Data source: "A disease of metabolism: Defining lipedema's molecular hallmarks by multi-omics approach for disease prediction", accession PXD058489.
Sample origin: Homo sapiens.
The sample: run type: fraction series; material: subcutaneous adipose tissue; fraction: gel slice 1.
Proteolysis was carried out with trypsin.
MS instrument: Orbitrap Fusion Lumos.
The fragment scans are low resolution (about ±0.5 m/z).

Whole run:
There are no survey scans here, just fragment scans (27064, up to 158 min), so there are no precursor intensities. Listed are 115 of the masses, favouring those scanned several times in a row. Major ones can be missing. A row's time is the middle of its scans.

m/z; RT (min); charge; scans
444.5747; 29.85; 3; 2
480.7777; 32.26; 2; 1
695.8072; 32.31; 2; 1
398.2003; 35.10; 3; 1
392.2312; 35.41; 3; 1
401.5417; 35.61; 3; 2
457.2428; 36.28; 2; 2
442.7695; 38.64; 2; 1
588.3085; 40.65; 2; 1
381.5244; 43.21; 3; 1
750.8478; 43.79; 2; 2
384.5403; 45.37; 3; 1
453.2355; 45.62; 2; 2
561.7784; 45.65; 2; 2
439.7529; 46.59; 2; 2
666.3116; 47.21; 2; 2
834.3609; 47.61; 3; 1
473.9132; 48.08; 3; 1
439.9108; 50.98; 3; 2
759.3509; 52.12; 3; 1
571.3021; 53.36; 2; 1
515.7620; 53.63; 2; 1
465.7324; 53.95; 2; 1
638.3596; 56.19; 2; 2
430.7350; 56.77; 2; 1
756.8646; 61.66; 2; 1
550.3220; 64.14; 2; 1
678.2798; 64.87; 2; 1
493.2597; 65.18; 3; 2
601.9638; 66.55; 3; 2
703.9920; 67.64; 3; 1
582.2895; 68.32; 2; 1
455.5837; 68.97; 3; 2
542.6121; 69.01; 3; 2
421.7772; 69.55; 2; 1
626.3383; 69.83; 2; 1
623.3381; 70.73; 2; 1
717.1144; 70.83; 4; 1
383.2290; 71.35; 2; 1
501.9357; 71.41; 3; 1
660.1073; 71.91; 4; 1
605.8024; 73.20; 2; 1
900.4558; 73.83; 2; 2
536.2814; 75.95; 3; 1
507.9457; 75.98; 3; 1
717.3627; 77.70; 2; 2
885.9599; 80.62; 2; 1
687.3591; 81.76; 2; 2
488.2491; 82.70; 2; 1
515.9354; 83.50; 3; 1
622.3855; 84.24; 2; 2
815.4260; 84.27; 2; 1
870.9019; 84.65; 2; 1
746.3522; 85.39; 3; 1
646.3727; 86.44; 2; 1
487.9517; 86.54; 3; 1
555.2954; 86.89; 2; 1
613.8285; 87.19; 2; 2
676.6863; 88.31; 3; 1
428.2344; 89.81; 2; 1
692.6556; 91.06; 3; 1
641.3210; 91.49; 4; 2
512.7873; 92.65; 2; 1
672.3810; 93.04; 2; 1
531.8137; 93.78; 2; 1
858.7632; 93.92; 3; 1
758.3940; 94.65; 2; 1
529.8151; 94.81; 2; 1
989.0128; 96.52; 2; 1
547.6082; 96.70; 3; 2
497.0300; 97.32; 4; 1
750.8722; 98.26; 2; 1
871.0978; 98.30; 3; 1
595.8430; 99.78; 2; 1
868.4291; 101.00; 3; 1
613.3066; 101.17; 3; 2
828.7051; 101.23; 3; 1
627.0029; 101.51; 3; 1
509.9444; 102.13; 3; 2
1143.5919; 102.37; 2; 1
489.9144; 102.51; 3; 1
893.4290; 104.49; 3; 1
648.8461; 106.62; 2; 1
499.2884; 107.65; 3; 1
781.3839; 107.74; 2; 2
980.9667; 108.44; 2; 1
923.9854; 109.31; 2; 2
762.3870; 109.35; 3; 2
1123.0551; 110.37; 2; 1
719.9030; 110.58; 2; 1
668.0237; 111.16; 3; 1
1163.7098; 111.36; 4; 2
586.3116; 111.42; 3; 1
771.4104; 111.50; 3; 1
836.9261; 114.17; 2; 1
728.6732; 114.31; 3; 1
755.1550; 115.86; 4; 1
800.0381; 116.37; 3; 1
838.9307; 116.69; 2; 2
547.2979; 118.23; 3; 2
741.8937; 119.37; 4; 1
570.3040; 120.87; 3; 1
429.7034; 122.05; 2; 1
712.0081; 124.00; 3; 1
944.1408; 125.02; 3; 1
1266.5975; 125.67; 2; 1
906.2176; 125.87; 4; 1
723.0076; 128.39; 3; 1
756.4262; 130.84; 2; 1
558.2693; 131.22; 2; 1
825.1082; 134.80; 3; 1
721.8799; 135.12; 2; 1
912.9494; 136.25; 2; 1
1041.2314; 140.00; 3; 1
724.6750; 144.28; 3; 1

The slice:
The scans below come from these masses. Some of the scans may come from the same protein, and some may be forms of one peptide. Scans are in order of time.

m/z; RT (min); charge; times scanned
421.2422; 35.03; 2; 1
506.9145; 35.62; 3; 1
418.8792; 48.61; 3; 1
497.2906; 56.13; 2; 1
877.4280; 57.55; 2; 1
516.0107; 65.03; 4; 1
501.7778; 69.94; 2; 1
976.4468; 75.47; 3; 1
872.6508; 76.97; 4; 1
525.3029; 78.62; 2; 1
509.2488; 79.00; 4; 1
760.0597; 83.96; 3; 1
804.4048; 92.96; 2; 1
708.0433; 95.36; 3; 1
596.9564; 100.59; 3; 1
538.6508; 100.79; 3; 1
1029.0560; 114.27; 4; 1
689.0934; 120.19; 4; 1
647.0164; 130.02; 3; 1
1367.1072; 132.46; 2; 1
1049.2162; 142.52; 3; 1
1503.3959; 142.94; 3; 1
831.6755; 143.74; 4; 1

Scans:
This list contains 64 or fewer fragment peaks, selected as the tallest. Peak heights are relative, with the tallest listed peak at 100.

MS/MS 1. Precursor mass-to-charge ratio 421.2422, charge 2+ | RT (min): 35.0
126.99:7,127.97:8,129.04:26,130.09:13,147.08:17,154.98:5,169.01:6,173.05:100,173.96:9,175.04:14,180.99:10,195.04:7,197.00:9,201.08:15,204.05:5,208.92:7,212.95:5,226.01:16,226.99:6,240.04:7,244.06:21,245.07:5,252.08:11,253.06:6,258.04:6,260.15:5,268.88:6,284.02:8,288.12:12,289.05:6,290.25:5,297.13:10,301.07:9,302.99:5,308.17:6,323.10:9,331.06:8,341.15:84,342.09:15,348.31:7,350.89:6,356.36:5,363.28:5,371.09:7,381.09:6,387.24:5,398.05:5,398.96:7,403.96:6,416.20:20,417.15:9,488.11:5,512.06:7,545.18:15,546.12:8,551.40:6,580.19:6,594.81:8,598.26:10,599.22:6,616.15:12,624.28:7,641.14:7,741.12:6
Matched peaks: a2 173.05 | y3 341.15 | y1-H2O 129.04 | y2 244.06 | y1 147.08 | y2-H2O 226.01 | b2 201.08 | b5 598.26 | y3-H2O 323.10 | y5-NH3 624.28 | b5-H2O 580.19
Sequences that fit: {"TVEK[+43.0058]PPK": "good"}

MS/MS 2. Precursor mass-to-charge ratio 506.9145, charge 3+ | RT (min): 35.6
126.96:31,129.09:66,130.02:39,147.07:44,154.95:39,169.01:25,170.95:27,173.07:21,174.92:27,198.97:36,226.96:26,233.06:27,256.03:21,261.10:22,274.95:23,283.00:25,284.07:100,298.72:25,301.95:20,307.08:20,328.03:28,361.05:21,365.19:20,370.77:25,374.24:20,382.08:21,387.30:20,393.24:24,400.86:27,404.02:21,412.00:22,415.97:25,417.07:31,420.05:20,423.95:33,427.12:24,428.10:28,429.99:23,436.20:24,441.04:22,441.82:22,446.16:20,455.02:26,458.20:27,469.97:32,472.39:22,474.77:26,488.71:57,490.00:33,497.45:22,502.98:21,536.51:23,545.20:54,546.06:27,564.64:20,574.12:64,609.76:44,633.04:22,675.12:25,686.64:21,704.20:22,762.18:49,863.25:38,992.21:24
Matched peaks: y5 574.12 | y10^2 545.20 | y7 762.18 | y1 147.07 | y12^2 609.76 | y8 863.25 | y6 675.12 | y9 992.21 | b5 429.99 | y2 274.95 | b5-H2O 412.00 | y4 502.98 | y3 404.02 | y7^2 382.08 | b3 301.95
Sequences that fit: {"EGDAGPETSTAVEKK": "firm"}

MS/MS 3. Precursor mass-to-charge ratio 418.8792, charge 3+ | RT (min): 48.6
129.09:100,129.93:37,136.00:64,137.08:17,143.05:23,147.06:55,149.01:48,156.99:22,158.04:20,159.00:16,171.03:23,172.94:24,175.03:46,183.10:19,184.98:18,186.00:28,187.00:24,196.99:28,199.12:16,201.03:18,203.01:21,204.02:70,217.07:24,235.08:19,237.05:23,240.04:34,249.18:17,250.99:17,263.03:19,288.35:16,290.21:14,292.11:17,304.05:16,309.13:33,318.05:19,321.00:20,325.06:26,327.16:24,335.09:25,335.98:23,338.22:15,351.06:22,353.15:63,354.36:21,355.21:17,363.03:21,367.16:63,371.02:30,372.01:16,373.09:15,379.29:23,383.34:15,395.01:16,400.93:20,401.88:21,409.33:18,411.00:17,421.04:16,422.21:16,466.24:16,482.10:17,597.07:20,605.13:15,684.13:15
Matched peaks: y1-H2O 129.09 | y2 204.02 | imm Y 136.00 | b3-H2O 353.15 | y3 367.16 | y1 147.06 | b2-H2O 240.04 | b3 371.02 | y5 597.07 | y4 482.10 | b4-H2O 466.24 | y6 684.13
Sequences that fit: {"EKILSSDDYGK": "firm"}

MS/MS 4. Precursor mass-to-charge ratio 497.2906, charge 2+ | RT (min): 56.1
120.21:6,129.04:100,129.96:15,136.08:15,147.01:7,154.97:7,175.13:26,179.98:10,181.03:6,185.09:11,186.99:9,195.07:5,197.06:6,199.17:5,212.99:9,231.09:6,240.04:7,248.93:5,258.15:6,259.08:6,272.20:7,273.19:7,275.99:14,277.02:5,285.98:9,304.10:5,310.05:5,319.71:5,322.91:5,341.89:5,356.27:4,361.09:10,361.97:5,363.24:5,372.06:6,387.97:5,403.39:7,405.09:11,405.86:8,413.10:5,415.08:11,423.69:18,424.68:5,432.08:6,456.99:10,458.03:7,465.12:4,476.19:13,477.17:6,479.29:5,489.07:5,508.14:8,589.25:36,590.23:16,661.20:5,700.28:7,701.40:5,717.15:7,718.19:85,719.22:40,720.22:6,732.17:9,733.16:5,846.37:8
Matched peaks: y1-H2O 129.04 | y6 718.19 | y6 13C 719.22 | y7^2 423.69 | b5 590.23 | y2 or b2 275.99 | b4 476.19 | y7 846.37 | y1 147.01
Sequences that fit: {"FKSINKEK": "good"}

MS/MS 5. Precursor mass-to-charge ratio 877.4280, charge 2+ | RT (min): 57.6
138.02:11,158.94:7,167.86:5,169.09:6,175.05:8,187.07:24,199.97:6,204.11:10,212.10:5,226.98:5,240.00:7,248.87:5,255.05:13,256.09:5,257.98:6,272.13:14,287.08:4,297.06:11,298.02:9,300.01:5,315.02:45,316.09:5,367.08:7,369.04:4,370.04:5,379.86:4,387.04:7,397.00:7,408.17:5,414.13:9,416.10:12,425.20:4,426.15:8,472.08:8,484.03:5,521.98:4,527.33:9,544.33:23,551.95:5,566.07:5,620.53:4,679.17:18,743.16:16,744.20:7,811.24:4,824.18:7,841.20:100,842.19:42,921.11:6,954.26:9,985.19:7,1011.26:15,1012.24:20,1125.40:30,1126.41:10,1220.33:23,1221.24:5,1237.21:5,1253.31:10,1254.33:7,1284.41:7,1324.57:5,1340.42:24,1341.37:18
Matched peaks: y8 841.20 | b3 315.02 | y8 13C 842.19 | y11 1125.40 | y13 1340.42 | b2 187.07 | y5 544.33 | y13 13C 1341.37 | b7 743.16 | y10 1011.26 | y2 272.13 | y2-NH3 255.05 | y4 416.10 | b3-H2O 297.06 | y11 13C 1126.41 | y12 1253.31 | b4 414.13 | y9 954.26 | y1 175.05 | a2 158.94 | b4-NH3 397.00 | y8-NH3 824.18 | y12 13C 1254.33 | b2-H2O 169.09 | b5-NH3 484.03 | a3 287.08
Sequences that fit: {"GEQVSQNGLPAEQGSPR": "firm"}

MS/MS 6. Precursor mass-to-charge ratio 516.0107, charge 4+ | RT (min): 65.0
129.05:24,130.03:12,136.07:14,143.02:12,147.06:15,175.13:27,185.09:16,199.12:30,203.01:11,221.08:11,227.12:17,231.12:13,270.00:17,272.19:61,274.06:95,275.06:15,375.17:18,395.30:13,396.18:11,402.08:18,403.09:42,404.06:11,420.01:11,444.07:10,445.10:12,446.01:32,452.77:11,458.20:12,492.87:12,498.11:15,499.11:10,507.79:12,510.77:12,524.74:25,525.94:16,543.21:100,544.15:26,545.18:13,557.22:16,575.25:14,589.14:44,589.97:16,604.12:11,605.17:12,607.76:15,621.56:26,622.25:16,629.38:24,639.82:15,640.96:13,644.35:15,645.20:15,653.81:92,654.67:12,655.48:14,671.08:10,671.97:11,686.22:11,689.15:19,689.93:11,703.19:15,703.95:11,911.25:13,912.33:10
Matched peaks: y5 543.21 | y2 274.06 | b12^2 653.81 | y5^2 272.19 | b11^2 589.14 | b3 403.09 | y4 446.01 | y1 175.13 | y5 13C 544.15 | b10^2 524.74 | a3 375.17 | y12^2 639.82 | b13^2 703.19 | b9 911.25 | b3 13C 404.06 | b6 686.22
Sequences that fit: {"M[+15.9949]RVPEGPGAHEEVLPGDVR": "firm"}

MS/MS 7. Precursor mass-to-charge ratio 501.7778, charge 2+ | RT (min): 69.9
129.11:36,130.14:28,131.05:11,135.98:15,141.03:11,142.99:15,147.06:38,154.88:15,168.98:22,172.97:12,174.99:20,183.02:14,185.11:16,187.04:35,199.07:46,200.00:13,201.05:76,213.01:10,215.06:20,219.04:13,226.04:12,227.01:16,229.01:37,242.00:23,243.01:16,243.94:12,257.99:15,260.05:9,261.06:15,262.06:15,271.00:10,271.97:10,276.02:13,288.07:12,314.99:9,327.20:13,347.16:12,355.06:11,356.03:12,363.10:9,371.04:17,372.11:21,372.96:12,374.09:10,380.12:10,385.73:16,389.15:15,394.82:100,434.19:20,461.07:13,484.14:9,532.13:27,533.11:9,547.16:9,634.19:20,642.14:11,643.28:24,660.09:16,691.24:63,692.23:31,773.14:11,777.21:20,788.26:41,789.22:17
Matched peaks: y8^2 394.82 | y7 691.24 | y8 788.26 | y1 147.06 | y1-H2O 129.11 | a2 187.04 | y7 13C 692.23 | y2-H2O 242.00 | b2 215.06 | y6 634.19 | y4 434.19 | y8 13C 789.22 | y3 347.16 | y5 547.16 | y2 260.05
Sequences that fit: {"VDPGSISSLK": "firm"}

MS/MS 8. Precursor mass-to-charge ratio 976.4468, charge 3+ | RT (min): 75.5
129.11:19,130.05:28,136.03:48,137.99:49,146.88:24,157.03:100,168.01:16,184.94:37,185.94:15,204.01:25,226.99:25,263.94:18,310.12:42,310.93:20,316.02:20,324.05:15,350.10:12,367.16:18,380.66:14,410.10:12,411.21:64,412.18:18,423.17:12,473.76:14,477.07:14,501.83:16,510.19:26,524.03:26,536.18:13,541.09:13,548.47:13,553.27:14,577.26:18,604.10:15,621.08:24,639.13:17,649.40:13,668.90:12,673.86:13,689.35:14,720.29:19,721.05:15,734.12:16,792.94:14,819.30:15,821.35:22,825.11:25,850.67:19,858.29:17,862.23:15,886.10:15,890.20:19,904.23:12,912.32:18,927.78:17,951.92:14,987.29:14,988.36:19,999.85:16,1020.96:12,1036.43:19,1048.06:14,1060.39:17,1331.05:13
Matched peaks: no assignments
Sequences that fit: no peptide assigned

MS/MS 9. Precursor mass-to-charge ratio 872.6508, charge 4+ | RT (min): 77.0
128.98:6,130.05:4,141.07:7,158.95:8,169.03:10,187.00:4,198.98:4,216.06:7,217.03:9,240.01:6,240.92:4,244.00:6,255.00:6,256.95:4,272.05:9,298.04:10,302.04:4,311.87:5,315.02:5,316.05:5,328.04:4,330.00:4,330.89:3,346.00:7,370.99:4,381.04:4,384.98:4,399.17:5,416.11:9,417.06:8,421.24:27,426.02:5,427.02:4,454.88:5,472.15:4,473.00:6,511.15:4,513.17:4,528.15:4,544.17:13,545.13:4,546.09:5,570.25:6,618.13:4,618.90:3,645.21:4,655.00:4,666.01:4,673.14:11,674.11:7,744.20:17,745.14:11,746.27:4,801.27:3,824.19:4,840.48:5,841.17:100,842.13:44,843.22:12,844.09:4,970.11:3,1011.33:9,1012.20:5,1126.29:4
Compared with scan 5, the neutral mass is about 1733.73 Da heavier. Shared peaks include that scan's y2, y4, y5, y8 and y10.
Matched peaks: y8 841.17 | y8 13C 842.13 | y8^2 421.24 | y7 744.20 | y5 544.17 | y6 673.14 | y7 13C 745.14 | b3-H2O 298.04 | b2-H2O 169.03 | y4 416.11 | y10 1011.33 | y2 272.05 | imm W 158.95 | y2-NH3 255.00 | y10 13C 1012.20 | b6 645.21 | b2 187.00 | y5 13C 545.13
Sequences that fit: {"VSEEAESQQQWDTSKGEQVSQN[+0.9840]GLPAEQGSPR": "fair"}

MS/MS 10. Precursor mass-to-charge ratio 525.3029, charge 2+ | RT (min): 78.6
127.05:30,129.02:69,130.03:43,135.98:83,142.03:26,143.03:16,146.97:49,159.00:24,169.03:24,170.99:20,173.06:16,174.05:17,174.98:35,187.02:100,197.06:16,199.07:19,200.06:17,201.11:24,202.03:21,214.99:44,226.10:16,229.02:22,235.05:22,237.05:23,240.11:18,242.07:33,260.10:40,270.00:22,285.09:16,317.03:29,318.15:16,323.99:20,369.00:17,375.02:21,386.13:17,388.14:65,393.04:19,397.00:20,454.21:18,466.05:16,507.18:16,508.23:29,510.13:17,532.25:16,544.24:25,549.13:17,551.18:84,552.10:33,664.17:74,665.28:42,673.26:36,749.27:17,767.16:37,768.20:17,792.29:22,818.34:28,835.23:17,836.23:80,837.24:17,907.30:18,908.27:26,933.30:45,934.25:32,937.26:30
Matched peaks: no assignments
Sequences that fit: not identified

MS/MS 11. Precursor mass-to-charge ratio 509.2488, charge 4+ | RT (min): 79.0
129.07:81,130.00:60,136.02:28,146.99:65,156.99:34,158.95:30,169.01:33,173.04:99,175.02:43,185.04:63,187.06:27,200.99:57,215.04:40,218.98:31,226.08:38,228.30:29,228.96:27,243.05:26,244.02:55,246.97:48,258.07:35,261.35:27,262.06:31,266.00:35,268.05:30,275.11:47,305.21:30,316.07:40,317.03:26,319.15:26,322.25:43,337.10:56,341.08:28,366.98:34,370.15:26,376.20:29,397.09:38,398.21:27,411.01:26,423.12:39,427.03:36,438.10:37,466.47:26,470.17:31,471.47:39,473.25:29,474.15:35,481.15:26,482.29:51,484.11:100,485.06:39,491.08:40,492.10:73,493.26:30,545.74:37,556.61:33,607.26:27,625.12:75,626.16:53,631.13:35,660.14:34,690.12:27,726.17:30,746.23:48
Matched peaks: b4 484.11 | y1 146.99 | b3 337.10 | b4 13C 485.06 | y9^2 545.74 | b5 631.13 | b2 266.00 | y2 262.06 | imm W 158.95 | y5 690.12 | b3-H2O 319.15
Sequences that fit: {"HQAFM[+15.9949]AELASNKEWLDK": "firm"}

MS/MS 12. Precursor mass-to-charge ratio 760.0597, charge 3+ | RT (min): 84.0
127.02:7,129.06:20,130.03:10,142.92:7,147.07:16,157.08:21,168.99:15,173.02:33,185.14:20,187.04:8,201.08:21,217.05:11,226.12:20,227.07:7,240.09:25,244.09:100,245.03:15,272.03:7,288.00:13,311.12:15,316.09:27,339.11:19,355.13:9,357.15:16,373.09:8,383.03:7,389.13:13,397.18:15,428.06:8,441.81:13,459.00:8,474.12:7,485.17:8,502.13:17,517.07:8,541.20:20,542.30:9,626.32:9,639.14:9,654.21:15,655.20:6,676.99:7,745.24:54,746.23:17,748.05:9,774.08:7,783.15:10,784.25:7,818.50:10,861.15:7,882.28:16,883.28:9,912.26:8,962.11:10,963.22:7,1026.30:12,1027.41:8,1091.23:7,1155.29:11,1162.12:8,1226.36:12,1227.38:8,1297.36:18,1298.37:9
Matched peaks: a3 244.09 | a2 157.08 | y5 541.20 | y1-H2O 129.06 | b2 185.14 | y12 1297.36 | b9 882.28 | y1 147.07 | y6 654.21 | y3 397.18 | b9^2 441.81 | y11 1226.36 | y9 1026.30 | y10 1155.29 | y7 783.15 | y16^2 818.50 | y12 13C 1298.37 | b9 13C 883.28 | y5 13C 542.30 | y11 13C 1227.38 | y9 13C 1027.41 | a4 373.09 | y8 912.26 | b4-H2O 383.03 | b3 272.03 | y7 13C 784.25 | y6 13C 655.20
Sequences that fit: {"LASEAK[+43.0058]PAAVAAENEEIGSHIK": "good"}

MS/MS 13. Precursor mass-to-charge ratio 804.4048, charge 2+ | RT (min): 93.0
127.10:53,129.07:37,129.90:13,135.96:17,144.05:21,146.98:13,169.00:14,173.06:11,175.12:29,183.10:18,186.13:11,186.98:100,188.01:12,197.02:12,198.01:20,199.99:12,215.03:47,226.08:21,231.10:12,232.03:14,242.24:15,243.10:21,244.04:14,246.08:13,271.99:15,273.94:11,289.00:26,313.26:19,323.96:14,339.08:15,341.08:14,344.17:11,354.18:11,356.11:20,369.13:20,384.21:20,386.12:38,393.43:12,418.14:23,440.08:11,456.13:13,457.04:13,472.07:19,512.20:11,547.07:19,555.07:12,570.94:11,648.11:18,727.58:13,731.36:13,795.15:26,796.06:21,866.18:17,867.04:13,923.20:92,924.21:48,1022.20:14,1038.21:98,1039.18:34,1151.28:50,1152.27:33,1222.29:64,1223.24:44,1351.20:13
Matched peaks: a2 186.98 | y9 1038.21 | y8 923.20 | y11 1222.29 | y10 1151.28 | y8 13C 924.21 | b2 215.03 | y11 13C 1223.24 | b3 386.12 | y9 13C 1039.18 | y10 13C 1152.27 | y1 175.12 | y2 289.00 | y3 418.14 | b3-NH3 369.13 | y4 547.07 | y5 648.11 | y7 866.18 | y2-NH3 271.99 | b4 457.04 | b2-H2O 197.02 | b4-NH3 440.08
Sequences that fit: {"TIK[+43.0058]ALDGAFTEENR": "good"}

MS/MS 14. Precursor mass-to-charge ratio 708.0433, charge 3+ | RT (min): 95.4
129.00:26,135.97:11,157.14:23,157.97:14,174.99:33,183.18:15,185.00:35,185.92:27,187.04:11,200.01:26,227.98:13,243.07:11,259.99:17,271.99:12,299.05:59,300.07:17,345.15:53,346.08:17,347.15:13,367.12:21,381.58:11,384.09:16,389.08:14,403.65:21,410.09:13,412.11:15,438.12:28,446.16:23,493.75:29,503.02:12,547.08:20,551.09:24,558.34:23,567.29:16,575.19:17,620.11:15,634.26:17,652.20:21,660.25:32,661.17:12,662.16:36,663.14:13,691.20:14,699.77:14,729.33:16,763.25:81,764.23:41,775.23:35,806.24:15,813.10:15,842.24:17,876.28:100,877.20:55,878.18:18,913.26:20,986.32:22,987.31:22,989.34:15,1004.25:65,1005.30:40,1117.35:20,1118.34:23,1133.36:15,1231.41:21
Matched peaks: y8 876.28 | y7 763.25 | b11 1004.25 | y8 13C 877.20 | y7 13C 764.23 | b11 13C 1005.30 | y6 662.16 | y1 174.99 | b11-H2O^2 493.75 | b5 438.12 | b6 551.09 | y4 446.16 | b12-H2O^2 558.34 | y10 1118.34 | b11-H2O 986.32 | b9^2 403.65 | b7 652.20 | b4 367.12 | y5 575.19 | b12^2 567.29 | y9 989.34 | b9 806.24 | b12 1133.36 | b8-H2O 691.20 | y6 13C 663.14 | a5 410.09 | y2-H2O 227.98
Sequences that fit: {"ASAHAITGPPTELITSEVTAR": "firm"}

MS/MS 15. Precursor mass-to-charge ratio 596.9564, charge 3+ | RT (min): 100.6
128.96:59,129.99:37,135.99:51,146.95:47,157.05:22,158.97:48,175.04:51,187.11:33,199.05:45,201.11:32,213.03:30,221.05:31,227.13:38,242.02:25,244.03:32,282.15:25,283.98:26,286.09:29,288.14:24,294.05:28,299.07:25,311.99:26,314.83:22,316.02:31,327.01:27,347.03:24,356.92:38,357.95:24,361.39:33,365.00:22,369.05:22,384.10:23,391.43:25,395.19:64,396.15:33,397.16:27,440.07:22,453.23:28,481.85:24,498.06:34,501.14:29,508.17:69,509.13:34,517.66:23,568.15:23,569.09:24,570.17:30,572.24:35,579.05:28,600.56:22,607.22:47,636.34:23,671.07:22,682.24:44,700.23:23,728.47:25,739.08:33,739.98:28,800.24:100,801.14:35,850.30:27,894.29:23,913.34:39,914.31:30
Matched peaks: y4 508.17 | y3 395.19 | imm Y 135.99 | y1 175.04 | imm W 158.97 | y5 607.22 | b2 316.02 | y7 850.30 | y14-H2O^2 728.47 | y1-H2O 157.05
Sequences that fit: {"WEPPAGTAEDQVLGYR": "good"}

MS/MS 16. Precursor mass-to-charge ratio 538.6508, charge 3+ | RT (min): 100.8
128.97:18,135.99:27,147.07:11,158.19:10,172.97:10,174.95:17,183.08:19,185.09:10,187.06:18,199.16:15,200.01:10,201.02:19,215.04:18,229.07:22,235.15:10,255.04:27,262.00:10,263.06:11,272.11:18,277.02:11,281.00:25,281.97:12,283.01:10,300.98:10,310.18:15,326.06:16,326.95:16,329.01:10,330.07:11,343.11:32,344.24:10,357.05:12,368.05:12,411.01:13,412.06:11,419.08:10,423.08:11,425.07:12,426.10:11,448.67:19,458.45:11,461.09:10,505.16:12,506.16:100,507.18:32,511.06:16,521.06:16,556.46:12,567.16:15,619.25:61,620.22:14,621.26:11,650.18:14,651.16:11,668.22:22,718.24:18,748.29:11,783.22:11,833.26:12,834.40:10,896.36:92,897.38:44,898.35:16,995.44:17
Matched peaks: y4 506.16 | b8 896.36 | y5 619.25 | b8 13C 897.38 | y3 343.11 | y4 13C 507.18 | imm Y 135.99 | y2-NH3 255.04 | b6 668.22 | b8^2 448.67 | b2 201.02 | y6 718.24 | y2 272.11 | y1 174.95 | b9 995.44 | y3-NH3 326.06 | y5^2 310.18 | b5 567.16 | y5 13C 620.22 | b3 357.05 | y7 833.26 | a2 172.97
Sequences that fit: {"LSRPITLDVLYAPR": "firm"}

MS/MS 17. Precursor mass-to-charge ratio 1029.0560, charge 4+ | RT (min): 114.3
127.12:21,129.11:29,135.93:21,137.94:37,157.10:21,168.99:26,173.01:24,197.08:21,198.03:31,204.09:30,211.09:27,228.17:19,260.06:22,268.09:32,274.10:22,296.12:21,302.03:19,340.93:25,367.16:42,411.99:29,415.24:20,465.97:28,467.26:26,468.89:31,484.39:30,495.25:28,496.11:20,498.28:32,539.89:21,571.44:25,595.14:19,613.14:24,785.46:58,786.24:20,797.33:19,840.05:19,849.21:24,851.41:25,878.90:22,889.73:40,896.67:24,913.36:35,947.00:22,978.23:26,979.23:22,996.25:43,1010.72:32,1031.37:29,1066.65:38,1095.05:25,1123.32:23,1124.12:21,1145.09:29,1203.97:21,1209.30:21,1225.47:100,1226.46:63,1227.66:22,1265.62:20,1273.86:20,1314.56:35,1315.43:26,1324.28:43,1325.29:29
Matched peaks: no assignments
Sequences that fit: none found

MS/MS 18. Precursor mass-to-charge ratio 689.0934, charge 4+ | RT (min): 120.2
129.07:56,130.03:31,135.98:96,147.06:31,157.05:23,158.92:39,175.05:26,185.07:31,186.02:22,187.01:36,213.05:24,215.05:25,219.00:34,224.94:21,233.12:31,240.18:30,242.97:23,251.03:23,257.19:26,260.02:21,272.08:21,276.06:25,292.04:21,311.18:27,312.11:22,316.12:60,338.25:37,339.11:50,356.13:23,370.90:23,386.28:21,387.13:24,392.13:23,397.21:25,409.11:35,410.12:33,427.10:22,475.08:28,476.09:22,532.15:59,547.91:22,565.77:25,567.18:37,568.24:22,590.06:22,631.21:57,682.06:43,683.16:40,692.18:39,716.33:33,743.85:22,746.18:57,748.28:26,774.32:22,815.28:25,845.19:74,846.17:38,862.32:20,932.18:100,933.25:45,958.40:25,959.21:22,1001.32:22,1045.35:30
Matched peaks: imm Y 135.98 | y7 or b6 746.18 | b11^2 631.21 | y1-H2O 129.07 | b10^2 567.18 | b7^2 409.11 | y1 147.06 | b9-NH3 1045.35 | y2-NH3 242.97 | b13-H2O^2 743.85 | y2 260.02
Sequences that fit: {"LKEEDMAMNAQQDNILYQTVTGLK": "good"}

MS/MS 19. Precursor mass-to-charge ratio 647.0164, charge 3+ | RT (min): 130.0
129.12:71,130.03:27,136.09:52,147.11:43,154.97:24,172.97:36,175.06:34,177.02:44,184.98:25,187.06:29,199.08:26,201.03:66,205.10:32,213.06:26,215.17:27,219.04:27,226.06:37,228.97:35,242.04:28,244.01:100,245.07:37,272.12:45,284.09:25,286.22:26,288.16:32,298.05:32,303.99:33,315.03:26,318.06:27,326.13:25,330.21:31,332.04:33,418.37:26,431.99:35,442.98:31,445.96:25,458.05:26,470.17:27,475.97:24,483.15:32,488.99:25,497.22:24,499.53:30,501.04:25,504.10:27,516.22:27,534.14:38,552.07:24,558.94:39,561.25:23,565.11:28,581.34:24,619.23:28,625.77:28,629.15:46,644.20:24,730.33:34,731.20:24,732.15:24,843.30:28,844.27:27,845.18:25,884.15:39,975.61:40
Matched peaks: no assignments
Sequences that fit: none found

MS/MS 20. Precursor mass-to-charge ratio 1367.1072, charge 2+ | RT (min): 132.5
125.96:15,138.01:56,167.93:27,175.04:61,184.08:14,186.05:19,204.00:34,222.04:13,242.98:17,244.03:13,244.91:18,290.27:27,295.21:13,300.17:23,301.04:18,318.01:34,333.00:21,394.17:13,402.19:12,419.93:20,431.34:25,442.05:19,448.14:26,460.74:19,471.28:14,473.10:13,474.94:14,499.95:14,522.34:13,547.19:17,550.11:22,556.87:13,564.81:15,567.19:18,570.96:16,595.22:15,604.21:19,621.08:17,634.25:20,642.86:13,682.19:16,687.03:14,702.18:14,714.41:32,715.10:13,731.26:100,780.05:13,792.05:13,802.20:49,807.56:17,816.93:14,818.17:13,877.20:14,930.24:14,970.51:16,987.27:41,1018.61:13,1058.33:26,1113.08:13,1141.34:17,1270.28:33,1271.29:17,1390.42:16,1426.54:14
Matched peaks: y6 731.26 | y1 175.04 | y7 802.20 | y9 987.27 | y2 290.27 | b4 448.14 | y10 1058.33 | b3 333.00 | y5 634.25 | a5 567.19 | y4 547.19 | b6 682.19 | b5 595.22 | b8 or y8 930.24
Sequences that fit: {"FGQDFSTFLEAGVEM[+15.9949]AGQAPSQEDR": "firm"}

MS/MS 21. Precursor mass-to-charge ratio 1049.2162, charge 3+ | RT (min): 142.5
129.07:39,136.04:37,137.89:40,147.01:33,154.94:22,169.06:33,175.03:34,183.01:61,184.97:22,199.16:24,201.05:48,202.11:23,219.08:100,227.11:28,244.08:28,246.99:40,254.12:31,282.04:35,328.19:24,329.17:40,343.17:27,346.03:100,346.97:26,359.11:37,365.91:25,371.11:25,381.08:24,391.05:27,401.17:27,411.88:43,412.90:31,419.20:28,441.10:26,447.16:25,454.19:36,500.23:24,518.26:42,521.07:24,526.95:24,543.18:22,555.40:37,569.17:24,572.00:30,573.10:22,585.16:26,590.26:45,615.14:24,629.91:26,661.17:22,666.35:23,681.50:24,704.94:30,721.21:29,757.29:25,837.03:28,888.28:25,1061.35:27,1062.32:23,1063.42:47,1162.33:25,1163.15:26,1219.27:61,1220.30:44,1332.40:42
Matched peaks: b3 346.03 | a2 219.08 | y11 1219.27 | y9 1063.42 | y5 590.26 | y11 13C 1220.30 | y12 1332.40 | b5 518.26 | b2 246.99 | y1-H2O 129.07 | y1 147.01 | a4 419.20 | y10 1162.33 | b4 447.16 | b3-H2O 328.19 | b5-H2O 500.23
Sequences that fit: {"M[+15.9949]VVTAVGVNSQTGIILTLLGVNEDDEGEKK": "good"}

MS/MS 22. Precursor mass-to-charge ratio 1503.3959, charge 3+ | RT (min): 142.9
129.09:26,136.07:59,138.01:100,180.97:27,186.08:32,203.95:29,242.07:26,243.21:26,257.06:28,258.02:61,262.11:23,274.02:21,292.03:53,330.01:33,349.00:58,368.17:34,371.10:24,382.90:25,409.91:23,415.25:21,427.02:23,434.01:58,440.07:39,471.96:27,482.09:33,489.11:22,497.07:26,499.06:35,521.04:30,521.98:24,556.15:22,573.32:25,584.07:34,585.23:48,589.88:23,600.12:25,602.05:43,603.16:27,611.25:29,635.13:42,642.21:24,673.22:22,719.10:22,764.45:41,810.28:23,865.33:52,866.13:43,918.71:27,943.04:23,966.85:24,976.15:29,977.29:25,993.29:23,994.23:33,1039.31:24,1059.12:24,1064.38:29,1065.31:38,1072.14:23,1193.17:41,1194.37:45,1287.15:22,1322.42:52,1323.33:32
Matched peaks: imm Y 136.07 | b3 349.00 | b2 292.03 | y11 1322.42 | y7 865.33 | y5 635.13 | y6 764.45 | y10 1193.17 | y11 13C 1323.33 | y4 521.04 | y9 1064.38 | y8^2 497.07 | y1-H2O 129.09 | y2-H2O 242.07 | y6^2 382.90 | b20^2 1059.12 | y8 993.29 | b2-H2O 274.02
Sequences that fit: {"YQGLQQQEAKPDGLVTDSSAELQSLEQQLEEAQTENFNIK picked at isotope +1": "fair", "YQGLQQ[+0.9840]QEAKPDGLVTDSSAELQSLEQQLEEAQTENFNIK": "speculative"}

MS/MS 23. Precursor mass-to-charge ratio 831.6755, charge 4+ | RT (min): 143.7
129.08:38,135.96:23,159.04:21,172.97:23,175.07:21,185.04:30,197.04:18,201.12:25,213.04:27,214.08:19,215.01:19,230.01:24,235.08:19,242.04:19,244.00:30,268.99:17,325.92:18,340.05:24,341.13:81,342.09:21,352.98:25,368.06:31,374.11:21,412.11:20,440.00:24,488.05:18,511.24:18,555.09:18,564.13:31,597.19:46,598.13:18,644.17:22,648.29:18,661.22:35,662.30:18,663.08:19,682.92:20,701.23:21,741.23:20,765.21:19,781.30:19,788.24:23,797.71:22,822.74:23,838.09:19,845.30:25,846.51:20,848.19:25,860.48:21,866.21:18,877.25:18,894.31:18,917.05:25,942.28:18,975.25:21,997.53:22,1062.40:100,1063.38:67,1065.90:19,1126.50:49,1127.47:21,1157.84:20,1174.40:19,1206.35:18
Matched peaks: y10 1126.50 | b2 129.08 | y5 661.22 | b5-H2O 368.06 | y4 564.13 | y7 845.30 | b8-H2O 701.23 | y1 175.07 | y10 13C 1127.47 | y12^2 682.92 | b7 648.29 | y5 13C 662.30 | b9 866.21 | b12 1206.35 | b4-H2O 268.99
Sequences that fit: {"GAGTVFDAFPDQVAIQLNDTHPALAIPELM[+15.9949]R": "good"}

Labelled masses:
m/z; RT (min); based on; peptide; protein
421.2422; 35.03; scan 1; TVEK[+43.0058]PPK; SPTBN1 (or a close relative)
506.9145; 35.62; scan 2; EGDAGPETSTAVEKK; TMEM128
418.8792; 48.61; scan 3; EKILSSDDYGK; SPTBN1
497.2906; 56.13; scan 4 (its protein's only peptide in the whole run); FKSINKEK; NCOA7 (rests on one peptide)
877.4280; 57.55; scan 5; GEQVSQNGLPAEQGSPR; SPTBN1
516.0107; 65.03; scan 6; M[+15.9949]RVPEGPGAHEEVLPGDVR; TNXB
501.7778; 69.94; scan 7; VDPGSISSLK; KANK4
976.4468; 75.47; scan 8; no label; -
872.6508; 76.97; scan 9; VSEEAESQQQWDTSKGEQVSQN[+0.9840]GLPAEQGSPR (uncertain); SPTBN1, if the peptide is right
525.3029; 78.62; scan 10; no label; -
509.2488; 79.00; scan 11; HQAFM[+15.9949]AELASNKEWLDK; SPTBN1
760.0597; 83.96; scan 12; LASEAK[+43.0058]PAAVAAENEEIGSHIK; TLN1
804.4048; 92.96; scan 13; TIK[+43.0058]ALDGAFTEENR; TLN1
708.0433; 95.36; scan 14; ASAHAITGPPTELITSEVTAR; COL14A1
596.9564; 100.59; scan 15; WEPPAGTAEDQVLGYR; PTPRS
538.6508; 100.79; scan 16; LSRPITLDVLYAPR; SIGLEC1
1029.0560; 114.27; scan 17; no label; -
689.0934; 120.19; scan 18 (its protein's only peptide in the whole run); LKEEDMAMNAQQDNILYQTVTGLK; RIOK1 (rests on one peptide)
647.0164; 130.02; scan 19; no label; -
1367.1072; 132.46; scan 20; FGQDFSTFLEAGVEM[+15.9949]AGQAPSQEDR; TLN1
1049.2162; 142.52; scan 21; M[+15.9949]VVTAVGVNSQTGIILTLLGVNEDDEGEKK; ATP2B4
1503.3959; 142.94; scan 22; YQGLQQQEAKPDGLVTDSSAELQSLEQQLEEAQTENFNIK picked at isotope +1 (uncertain); EEA1, if the peptide is right
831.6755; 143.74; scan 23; GAGTVFDAFPDQVAIQLNDTHPALAIPELM[+15.9949]R; PYGL

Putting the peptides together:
- Scans 1, 3, 5 and 11: 4 peptides of Spectrin beta chain, non-erythrocytic 1 (SPTBN1, Q01082). These scans cover residues 349-355, 658-668, 1316-1332 and 2124-2140 of its 2364 residues. 1 of the peptides could also come from a close relative. Scan 9 may belong here too.
- Scans 12, 13 and 20: 3 peptides of Talin-1 (TLN1, Q9Y490). These scans cover residues 1274-1298, 1542-1555 and 1896-1917 of its 2541 residues.